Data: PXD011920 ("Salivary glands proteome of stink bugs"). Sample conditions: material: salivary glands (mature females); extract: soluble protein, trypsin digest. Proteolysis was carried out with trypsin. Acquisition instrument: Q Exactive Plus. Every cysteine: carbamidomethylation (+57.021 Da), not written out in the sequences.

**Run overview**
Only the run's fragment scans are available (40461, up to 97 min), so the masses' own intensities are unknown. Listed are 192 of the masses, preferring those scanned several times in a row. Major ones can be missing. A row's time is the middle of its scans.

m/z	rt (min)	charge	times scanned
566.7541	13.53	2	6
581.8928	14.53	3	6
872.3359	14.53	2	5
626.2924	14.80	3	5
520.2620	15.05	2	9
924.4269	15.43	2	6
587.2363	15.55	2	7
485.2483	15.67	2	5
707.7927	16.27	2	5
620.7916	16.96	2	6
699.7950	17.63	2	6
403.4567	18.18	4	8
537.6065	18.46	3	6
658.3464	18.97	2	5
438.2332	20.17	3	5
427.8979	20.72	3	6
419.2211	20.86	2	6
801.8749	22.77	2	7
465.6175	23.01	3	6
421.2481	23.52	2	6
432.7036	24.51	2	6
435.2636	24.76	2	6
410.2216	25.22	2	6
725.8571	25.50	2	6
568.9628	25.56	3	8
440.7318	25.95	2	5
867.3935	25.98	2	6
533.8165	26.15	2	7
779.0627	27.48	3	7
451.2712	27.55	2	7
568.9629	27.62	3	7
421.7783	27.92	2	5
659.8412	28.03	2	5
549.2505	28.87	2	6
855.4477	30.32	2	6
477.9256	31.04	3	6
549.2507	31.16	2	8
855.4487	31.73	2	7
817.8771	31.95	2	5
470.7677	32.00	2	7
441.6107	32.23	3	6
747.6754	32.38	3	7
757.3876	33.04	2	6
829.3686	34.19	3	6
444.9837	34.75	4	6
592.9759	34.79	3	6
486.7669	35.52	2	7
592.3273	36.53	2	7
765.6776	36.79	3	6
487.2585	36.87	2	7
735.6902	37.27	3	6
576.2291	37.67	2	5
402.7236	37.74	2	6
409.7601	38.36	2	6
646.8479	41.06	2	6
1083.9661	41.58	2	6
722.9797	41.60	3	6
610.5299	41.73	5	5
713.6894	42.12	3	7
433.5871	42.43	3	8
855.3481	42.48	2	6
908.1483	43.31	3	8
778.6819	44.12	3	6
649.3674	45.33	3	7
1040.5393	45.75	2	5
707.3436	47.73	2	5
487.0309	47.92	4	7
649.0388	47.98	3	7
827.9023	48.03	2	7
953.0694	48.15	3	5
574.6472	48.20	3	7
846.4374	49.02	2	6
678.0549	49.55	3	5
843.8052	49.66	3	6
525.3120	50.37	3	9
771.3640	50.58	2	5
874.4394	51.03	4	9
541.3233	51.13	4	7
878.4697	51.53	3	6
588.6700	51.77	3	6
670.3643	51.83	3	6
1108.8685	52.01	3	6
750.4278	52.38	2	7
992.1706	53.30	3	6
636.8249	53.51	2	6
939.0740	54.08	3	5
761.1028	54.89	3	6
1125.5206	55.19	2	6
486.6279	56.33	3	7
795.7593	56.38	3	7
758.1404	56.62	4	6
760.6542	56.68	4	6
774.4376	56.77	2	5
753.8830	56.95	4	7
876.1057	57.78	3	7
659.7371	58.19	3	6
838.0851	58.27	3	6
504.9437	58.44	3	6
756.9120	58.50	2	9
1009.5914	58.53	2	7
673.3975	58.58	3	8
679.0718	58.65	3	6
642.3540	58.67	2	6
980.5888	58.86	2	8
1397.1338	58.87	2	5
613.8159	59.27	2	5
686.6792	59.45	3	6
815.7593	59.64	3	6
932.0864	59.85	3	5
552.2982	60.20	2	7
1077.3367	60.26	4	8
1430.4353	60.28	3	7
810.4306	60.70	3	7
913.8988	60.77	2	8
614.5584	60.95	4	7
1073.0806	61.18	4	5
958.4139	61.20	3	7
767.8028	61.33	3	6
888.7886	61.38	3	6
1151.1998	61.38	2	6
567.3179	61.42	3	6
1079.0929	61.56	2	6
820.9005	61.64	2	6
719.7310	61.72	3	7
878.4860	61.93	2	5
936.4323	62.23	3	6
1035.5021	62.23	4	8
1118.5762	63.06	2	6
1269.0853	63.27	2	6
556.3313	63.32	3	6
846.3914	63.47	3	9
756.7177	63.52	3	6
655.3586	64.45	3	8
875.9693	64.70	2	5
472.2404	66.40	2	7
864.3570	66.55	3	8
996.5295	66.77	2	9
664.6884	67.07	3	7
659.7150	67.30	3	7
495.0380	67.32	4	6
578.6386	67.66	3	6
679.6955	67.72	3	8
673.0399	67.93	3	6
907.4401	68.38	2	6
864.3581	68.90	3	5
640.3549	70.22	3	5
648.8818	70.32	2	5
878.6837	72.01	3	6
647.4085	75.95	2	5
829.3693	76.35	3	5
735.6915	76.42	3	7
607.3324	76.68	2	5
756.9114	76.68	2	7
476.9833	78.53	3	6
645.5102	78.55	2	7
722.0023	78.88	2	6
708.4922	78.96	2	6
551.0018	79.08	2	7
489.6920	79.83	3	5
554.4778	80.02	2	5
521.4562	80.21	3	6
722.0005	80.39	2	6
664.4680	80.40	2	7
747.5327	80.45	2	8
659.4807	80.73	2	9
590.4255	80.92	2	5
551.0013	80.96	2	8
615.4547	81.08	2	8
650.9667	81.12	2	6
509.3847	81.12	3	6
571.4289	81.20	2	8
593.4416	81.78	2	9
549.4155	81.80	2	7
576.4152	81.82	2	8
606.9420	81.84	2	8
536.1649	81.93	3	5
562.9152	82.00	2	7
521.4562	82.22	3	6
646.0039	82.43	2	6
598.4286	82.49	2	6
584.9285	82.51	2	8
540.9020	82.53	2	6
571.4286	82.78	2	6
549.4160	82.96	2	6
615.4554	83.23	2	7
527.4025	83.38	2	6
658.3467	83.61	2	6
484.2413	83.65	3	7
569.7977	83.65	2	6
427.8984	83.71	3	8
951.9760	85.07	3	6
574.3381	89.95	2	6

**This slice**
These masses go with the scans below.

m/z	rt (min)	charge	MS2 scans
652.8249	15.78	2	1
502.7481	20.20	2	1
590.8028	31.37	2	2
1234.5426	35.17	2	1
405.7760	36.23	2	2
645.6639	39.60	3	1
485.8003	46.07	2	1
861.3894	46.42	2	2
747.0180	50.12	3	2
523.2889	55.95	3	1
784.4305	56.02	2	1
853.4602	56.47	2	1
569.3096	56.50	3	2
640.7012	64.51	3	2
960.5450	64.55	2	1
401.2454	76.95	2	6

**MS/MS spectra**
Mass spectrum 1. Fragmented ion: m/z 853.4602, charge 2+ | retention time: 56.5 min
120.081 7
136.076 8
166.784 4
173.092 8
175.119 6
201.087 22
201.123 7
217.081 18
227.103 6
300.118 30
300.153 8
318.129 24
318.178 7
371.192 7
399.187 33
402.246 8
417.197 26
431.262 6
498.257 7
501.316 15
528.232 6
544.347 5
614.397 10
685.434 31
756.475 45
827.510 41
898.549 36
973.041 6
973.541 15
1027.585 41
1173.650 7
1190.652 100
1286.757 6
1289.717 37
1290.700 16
Peak labels: y11 1190.652 | y7 756.475 | y10 1027.585 | y8 827.510 | y12 1289.717 | y9 898.549 | b4-18 399.187 | y6 685.434 | b3-18 300.118 | b4 417.197 | b3 318.129 | internal EA 201.087 | b2 217.081 | y4 501.316 | y5 614.397 | internal EA-28 173.092 | y3 402.246 | immonium Y 136.076 | b5-18 498.257 | internal TV 201.123 | y1 175.119
Proposed peptides:
- SETVVYEAAAALVNLR, probability 99%

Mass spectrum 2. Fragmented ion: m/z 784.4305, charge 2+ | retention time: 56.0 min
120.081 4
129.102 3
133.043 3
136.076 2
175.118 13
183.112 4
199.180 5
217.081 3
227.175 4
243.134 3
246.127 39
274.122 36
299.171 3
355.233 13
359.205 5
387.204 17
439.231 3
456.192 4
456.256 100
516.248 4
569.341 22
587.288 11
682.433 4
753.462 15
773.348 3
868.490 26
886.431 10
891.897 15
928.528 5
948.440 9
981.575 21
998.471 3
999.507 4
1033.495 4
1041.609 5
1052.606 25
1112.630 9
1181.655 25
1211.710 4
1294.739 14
Peak labels: y4 456.256 | a2 246.127 | b2 274.122 | y8 868.490 | y11 1181.655 | y10 1052.606 | y5 569.341 | y9 981.575 | b3 387.204 | y7 753.462 | y12 1294.739 | y1 175.118 | b5 587.288 | b8 886.431 | internal LI-28 199.180 | y3 359.205 | b4 516.248 | internal LI 227.175 | y6 682.433 | b9 999.507 | y4-17 439.231 | internal IE 243.134 | a1 133.043
Proposed peptides:
- CLIEALDAILPPSR, probability 99%

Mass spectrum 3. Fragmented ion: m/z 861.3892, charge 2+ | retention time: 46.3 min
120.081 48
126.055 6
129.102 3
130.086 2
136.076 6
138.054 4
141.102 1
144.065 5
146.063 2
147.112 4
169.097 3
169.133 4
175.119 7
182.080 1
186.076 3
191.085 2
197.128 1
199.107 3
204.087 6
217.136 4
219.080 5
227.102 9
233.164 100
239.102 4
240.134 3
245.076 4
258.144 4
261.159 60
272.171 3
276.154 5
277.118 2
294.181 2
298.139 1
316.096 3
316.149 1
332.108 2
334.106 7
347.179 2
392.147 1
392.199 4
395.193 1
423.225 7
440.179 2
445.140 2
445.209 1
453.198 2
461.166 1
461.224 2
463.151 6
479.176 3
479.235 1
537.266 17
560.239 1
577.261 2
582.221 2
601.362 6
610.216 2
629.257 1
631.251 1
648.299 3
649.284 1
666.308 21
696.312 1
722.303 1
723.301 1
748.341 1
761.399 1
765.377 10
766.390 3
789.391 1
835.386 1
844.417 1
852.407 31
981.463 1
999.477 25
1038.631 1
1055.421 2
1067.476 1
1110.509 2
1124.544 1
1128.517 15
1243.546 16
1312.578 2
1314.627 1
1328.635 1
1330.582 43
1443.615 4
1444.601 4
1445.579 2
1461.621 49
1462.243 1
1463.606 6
Peak labels: a2 233.164 | b2 261.159 | y12 1461.621 | immonium F 120.081 | y11 1330.582 | y7 852.407 | y8 999.477 | y5 666.308 | y4 537.266 | y10 1243.546 | y9 1128.517 | y6 765.377 | y3 423.225 | internal MSD 334.106 | internal MSDE 463.151 | internal MS 219.080 | y2 276.154 | y1 147.112 | b3 392.199 | y2-18 258.144 | y12-18 1443.615 | y12-17 1444.601 | internal DE 245.076 | y1-18 129.102 | internal MSD-18 316.096 | internal SDEF 479.176 | y5-18 648.299 | b4-18 461.224 | y1-17 130.086 | internal EF 277.118 | y9-18 1110.509 | internal MS-28 191.085 | internal SDE 332.108 | y11-18 1312.578 | internal DEF 392.147 | y5-17 649.284 | b4 479.235 | y7-17 835.386 | internal SVE-18 298.139 | b6 723.301 | y8-18 981.463 | internal SVE 316.149 | y12-18(2+) 722.303
Proposed peptides:
- FIMSDEFSVENFEK, probability 99%

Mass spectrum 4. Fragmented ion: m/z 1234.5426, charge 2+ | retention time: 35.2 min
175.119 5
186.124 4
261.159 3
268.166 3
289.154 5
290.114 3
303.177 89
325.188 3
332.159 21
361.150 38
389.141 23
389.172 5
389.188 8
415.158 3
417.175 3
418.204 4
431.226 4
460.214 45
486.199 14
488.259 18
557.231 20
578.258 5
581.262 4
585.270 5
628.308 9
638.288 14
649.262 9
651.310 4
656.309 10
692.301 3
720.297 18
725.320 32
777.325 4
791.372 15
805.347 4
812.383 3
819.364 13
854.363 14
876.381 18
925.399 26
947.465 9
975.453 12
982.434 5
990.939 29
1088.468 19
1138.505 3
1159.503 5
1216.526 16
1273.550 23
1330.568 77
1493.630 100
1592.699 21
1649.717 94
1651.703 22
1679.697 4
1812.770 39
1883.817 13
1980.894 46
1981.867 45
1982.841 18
Peak labels: no ion series assigned
Proposed peptides: not identified

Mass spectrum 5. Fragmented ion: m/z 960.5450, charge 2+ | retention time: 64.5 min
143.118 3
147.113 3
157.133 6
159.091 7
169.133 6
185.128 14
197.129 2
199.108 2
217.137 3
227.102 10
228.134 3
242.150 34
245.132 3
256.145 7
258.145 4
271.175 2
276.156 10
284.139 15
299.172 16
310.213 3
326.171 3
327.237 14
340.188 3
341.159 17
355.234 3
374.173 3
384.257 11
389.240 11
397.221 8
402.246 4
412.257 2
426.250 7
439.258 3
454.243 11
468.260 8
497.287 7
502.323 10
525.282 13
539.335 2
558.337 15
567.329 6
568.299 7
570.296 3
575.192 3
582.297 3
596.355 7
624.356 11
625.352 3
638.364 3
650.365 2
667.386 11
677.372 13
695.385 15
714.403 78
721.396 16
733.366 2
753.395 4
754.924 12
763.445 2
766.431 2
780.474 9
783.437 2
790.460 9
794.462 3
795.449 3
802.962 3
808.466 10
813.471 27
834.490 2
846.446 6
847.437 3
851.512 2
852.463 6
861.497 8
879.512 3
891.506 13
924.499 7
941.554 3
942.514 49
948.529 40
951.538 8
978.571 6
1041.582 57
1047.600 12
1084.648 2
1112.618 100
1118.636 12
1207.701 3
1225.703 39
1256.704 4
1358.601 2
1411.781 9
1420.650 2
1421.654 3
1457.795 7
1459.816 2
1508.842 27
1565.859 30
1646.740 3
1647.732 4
Peak labels: y10 1112.618 | y6 714.403 | y9 1041.582 | y8 942.514 | y11 1225.703 | b3 242.150 | y14 1565.859 | y13 1508.842 | y7 813.471 | internal GPW 341.159 | internal PW 284.139 | b7 695.385 | b2 185.128 | a4 327.237 | b7-18 677.372 | y13(2+) 754.924 | internal LGPW 454.243 | y3 389.240 | y2 276.156 | y4 502.323 | b8 808.466 | a8 780.474 | b8-18 790.460 | y12 1411.781 | precursor-18(2+) 951.538 | internal PWLA 468.260 | internal PWL 397.221 | b9-18 861.497 | internal PW-28 256.145 | immonium W 159.091 | y8-18 924.499 | internal PDLIE 568.299 | internal VP-28 169.133 | a2 157.133 | internal PWLAV 567.329 | b10 978.571 | y2-18 258.145 | y1 147.113 | internal GLG 228.134 | internal EVP 326.171 | b4 355.234 | b9 879.512 | y11-18 1207.701 | internal PDLI 439.258 | a9 851.512 | y14(2+) 783.437 | internal VP 197.129 | b5 412.257
Proposed peptides:
- ALGLGPWLAVEVPDLIEK, probability 99%

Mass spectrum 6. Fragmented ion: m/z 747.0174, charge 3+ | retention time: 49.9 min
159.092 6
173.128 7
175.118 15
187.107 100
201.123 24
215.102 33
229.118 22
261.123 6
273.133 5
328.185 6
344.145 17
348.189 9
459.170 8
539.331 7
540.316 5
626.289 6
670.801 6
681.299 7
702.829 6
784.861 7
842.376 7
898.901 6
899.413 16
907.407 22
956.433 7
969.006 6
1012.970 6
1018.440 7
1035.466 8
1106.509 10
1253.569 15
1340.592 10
Peak labels: a2 187.107 | b2 215.102 | internal LS 201.123 | internal LD 229.118 | y8 907.407 | internal DLD 344.145 | y11 1253.569 | y12 1340.592 | y10 1106.509 | y3 348.189 | internal DLDD 459.170 | y9 1035.466 | y15(2+) 842.376 | internal LS-28 173.128 | y9-17 1018.440 | y14(2+) 784.861 | y17(2+) 956.433 | y5 626.289 | y18(2+) 1012.970 | y12(2+) 670.801 | y16(2+) 898.901 | b3 328.185
Proposed peptides:
- DVLDLDDLSFAQGSHFMSNK, probability 99%

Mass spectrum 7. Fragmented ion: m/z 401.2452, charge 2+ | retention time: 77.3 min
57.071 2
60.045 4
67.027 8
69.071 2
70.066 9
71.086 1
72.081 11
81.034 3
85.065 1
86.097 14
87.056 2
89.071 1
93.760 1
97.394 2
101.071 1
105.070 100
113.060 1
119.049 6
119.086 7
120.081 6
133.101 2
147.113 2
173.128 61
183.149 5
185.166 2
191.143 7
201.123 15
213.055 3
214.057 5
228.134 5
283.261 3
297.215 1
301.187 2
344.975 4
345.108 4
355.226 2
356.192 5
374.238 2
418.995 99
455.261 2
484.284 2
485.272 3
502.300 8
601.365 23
Peak labels: no ion series assigned
Proposed peptides: not identified

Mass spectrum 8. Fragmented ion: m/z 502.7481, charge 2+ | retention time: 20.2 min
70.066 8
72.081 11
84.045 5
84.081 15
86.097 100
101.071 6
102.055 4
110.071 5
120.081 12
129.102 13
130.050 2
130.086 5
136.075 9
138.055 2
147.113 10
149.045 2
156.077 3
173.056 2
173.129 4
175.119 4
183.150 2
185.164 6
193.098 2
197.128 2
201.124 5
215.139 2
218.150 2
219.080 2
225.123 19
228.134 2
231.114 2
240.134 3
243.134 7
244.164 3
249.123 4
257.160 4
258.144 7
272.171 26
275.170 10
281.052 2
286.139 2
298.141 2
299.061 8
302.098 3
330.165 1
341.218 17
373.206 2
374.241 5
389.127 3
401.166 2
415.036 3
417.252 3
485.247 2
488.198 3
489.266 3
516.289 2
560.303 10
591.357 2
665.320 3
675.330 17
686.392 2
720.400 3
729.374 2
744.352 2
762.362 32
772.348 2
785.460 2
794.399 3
Peak labels: immonium L/I 86.097 | y7 762.362 | b2-18 225.123 | y6 675.330 | immonium K-17 84.081 | y1-18 129.102 | immonium V 72.081 | y1 147.113 | y5 560.303 | y2 275.170 | y2-17 258.144 | b2 243.134 | immonium Q 101.071 | y3 374.241 | y1-17 130.086 | immonium Q-17 84.045 | internal LS 201.124 | y2-18 257.160 | internal LS-28 173.129 | a1 102.055 | y4 489.266 | internal SDAD 389.127 | internal DAD 302.098 | internal ADV 286.139 | a2 215.139 | internal VQ 228.134 | internal DADV 401.166 | y7-18 744.352 | b1 130.050 | b3 330.165
Proposed peptides:
- (ac)-SLSDADVQK, probability 99%

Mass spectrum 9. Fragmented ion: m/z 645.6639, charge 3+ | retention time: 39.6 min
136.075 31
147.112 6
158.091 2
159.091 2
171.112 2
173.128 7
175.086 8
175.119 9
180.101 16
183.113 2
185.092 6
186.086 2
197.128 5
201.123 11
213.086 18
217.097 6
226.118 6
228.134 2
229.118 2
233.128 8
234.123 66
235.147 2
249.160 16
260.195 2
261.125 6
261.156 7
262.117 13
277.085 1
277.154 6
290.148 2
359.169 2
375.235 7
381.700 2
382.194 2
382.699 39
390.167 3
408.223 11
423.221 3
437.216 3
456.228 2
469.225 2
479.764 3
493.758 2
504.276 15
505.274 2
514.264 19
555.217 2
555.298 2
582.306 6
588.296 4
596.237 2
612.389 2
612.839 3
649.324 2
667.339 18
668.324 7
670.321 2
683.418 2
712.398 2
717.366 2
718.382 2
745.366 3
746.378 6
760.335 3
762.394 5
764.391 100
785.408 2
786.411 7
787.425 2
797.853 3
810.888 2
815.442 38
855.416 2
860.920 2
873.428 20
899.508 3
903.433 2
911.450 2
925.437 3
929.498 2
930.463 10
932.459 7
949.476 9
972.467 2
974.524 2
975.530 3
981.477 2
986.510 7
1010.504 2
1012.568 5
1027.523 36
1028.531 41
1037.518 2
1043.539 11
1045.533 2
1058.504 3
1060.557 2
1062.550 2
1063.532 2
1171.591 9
Peak labels: y6 764.391 | y6(2+) 382.699 | immonium Y 136.075 | b7 873.428 | y5 667.339 | y4 504.276 | b9 1043.539 | b2 201.123 | b10 1171.591 | y8 949.476 | y1 175.119 | internal PY-28 233.128 | b8 986.510 | y3 375.235 | a2 173.128 | b5 582.306 | internal QP 226.118 | internal PY 261.125 | y6-18 746.378 | b6 745.366 | internal PYE 390.167 | b7(2+) 437.216 | internal GQ 186.086 | y15(2+) 911.450 | y9-17 1045.533 | b7-18 855.416 | internal LG 171.112 | b2-18 183.113 | y9 1062.550 | internal SMLH 469.225 | y1-17 158.091 | y5-18 649.324 | b8(2+) 493.758
Proposed peptides:
- LSMLHYQLGQPYESLR, probability 99%

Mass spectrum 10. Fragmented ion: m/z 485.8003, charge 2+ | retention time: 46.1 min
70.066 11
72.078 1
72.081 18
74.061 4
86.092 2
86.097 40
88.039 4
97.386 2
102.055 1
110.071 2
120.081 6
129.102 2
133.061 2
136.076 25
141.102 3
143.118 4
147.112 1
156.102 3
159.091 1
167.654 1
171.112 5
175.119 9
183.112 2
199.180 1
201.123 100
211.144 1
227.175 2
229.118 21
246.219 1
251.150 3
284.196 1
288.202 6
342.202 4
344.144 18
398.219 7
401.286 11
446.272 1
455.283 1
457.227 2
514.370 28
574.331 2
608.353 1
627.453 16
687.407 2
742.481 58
Peak labels: a2 201.123 | y6 742.481 | immonium L/I 86.097 | y4 514.370 | b2 229.118 | b3 344.144 | y5 627.453 | y3 401.286 | y1 175.119 | y2 288.202 | a1 88.039 | internal IDI 342.202 | b4 457.227 | internal IL 227.175 | internal IL-28 199.180 | internal IDIL 455.283
Proposed peptides:
- DIDILIIR, probability 99%

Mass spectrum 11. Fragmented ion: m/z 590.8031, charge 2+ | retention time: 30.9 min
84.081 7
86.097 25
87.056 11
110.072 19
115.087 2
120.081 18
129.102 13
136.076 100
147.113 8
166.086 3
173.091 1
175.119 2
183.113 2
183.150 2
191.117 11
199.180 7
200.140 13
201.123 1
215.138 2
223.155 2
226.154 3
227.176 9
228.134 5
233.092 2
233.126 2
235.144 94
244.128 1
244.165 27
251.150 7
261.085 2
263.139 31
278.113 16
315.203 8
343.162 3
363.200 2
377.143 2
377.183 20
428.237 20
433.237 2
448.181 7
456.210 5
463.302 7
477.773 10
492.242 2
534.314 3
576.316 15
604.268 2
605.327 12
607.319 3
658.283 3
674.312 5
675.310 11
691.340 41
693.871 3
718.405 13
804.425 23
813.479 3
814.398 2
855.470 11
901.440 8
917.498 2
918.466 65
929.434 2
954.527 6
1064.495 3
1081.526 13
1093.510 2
Peak labels: immonium Y 136.076 | a2 235.144 | y8 918.466 | y6 691.340 | b2 263.139 | y2 244.165 | immonium L/I 86.097 | y7 804.425 | b3 377.183 | immonium F 120.081 | internal YN 278.113 | y5 576.316 | internal NI-28 200.140 | y1-18 129.102 | y9 1081.526 | immonium N 87.056 | y8-17 901.440 | y1 147.113 | y3 315.203 | immonium K-17 84.081 | internal DFNA 448.181 | internal NI 228.134 | y6-17 674.312 | internal NID 343.162 | y9-17 1064.495 | y2-18 226.154 | internal DFN 377.143
Proposed peptides:
- VYNIDFNAPK, probability 99%
Likely interfering peptide: ILVHLLETSR, charge 2, m/z 590.86; its peaks: y1 175.119 | b2 227.176 | y3 363.200 | b4 463.302 | y4 492.242 | y5 605.327 | y6 718.405 | y7 855.470

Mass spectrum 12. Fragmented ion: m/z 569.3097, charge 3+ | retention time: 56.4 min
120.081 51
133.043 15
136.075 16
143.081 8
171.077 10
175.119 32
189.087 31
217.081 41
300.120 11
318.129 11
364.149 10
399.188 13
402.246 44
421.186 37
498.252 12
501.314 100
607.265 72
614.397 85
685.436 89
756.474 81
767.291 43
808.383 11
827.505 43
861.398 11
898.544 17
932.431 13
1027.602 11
Same neutral mass as scan 1, in a different charge state and at about the same time. The peaks in common include scan 1's y1, y3, y4, y5, y6, y7, y8 and y9.
Peak labels: y4 501.314 | y6 685.436 | y5 614.397 | y7 756.474 | y3 402.246 | y8 827.505 | b2 217.081 | y1 175.119 | a2 189.087 | y9 898.544 | immonium Y 136.075 | b9-18 932.431 | b4-18 399.188 | b5-18 498.252 | b3-18 300.120 | b8-18 861.398 | b3 318.129 | internal YEA 364.149 | internal AA 143.081
Proposed peptides:
- SETVVYEAAAALVNLR, probability 99%

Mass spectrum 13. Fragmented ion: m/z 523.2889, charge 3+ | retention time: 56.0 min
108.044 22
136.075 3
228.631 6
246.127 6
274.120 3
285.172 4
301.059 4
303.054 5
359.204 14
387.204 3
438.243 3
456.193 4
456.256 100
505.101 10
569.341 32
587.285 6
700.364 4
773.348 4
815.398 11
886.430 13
Same neutral mass as scan 2, in a different charge state and at about the same time. Shared peaks include scan 2's b2, b3, b5, b8, y3, y4 and y5.
Peak labels: y4 456.256 | y5 569.341 | y3 359.204 | b8 886.430 | b7 815.398 | a2 246.127 | y4(2+) 228.631 | b5 587.285 | b6 700.364 | y5(2+) 285.172 | b3 387.204 | y4-18 438.243 | b2 274.120
Proposed peptides:
- CLIEALDAILPPSR, probability 99%

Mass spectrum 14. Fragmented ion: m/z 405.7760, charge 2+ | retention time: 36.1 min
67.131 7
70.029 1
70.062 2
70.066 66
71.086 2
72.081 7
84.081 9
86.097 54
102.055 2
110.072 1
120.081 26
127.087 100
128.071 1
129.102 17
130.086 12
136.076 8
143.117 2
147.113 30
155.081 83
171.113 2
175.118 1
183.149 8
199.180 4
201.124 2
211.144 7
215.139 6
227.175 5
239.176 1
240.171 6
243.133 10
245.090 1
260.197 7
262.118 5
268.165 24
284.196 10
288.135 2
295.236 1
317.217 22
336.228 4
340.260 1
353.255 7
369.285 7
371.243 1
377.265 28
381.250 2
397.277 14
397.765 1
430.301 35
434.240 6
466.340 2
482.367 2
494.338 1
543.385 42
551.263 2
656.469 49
Peak labels: a2 127.087 | b2 155.081 | immonium P 70.066 | immonium L/I 86.097 | y6 656.469 | y5 543.385 | y4 430.301 | y1 147.113 | y7(2+) 377.265 | b3 268.165 | y3 317.217 | y1-18 129.102 | internal LLLG 397.277 | y1-17 130.086 | internal LLG 284.196 | immonium K-17 84.081 | internal PL-28 183.149 | y2 260.197 | a4 353.255 | internal PL 211.144 | a3 240.171 | internal LL 227.175 | internal LL-28 199.180 | b4 381.250 | a5 466.340 | internal LG 171.113 | internal LG-28 143.117 | b5 494.338 | internal LLL 340.260
Proposed peptides:
- GPLLLGIK, probability 99%

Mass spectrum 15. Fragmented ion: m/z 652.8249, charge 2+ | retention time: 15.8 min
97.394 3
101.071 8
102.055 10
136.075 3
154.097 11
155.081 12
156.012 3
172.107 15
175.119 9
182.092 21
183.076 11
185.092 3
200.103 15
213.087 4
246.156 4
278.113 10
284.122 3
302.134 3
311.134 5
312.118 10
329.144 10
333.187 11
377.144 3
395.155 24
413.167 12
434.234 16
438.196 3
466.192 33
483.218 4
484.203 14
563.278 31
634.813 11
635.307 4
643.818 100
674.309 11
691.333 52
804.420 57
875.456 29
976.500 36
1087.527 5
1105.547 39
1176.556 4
Peak labels: precursor-18(2+) 643.818 | y7 804.420 | y6 691.333 | y10 1105.547 | y9 976.500 | y5 563.278 | y8 875.456 | b2-18 182.092 | y4 434.234 | b2 200.103 | a2 172.107 | b5-17 484.203 | b4-17 413.167 | y6-17 674.309 | y3 333.187 | b2-17 183.076 | b3 329.144 | b3-17 312.118 | immonium E 102.055 | y1 175.119 | a1 101.071 | b3-18 311.134 | y10-18 1087.527 | b5-18 483.218 | y2 246.156 | internal AET-18 284.122 | internal AET 302.134
Proposed peptides:
- QAETALQETSAR, probability 99%

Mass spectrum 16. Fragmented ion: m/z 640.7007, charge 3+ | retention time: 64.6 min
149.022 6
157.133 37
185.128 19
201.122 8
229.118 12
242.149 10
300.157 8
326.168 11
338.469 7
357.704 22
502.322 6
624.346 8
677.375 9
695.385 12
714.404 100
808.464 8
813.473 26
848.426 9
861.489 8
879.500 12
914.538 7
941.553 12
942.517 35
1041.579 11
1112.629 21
The same neutral mass as scan 5, in a different charge state and at about the same time. The peaks in common include that scan's b8, b9, y4, y6, y7, y8, y9 and y10.
Peak labels: y6 714.404 | a2 157.133 | y8 942.517 | y7 813.473 | y6(2+) 357.704 | y10 1112.629 | b2 185.128 | b7 695.385 | b9 879.500 | internal VE 229.118 | y9 1041.579 | internal EVP 326.168 | b3 242.149 | b7-18 677.375 | internal AVE 300.157 | internal VE-28 201.122 | b9-18 861.489 | b8 808.464 | y4 502.322
Proposed peptides:
- ALGLGPWLAVEVPDLIEK, probability 99%

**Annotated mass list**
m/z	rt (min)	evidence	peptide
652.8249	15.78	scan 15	QAETALQETSAR
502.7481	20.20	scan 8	(ac)-SLSDADVQK
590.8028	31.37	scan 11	VYNIDFNAPK
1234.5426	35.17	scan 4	no label
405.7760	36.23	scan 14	GPLLLGIK
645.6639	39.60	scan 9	LSMLHYQLGQPYESLR
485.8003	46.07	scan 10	DIDILIIR
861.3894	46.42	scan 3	FIMSDEFSVENFEK
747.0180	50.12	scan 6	DVLDLDDLSFAQGSHFMSNK
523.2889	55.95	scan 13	CLIEALDAILPPSR
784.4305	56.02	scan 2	CLIEALDAILPPSR
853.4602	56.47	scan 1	SETVVYEAAAALVNLR
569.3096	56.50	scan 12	SETVVYEAAAALVNLR
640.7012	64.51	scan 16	ALGLGPWLAVEVPDLIEK
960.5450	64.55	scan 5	ALGLGPWLAVEVPDLIEK
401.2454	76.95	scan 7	no label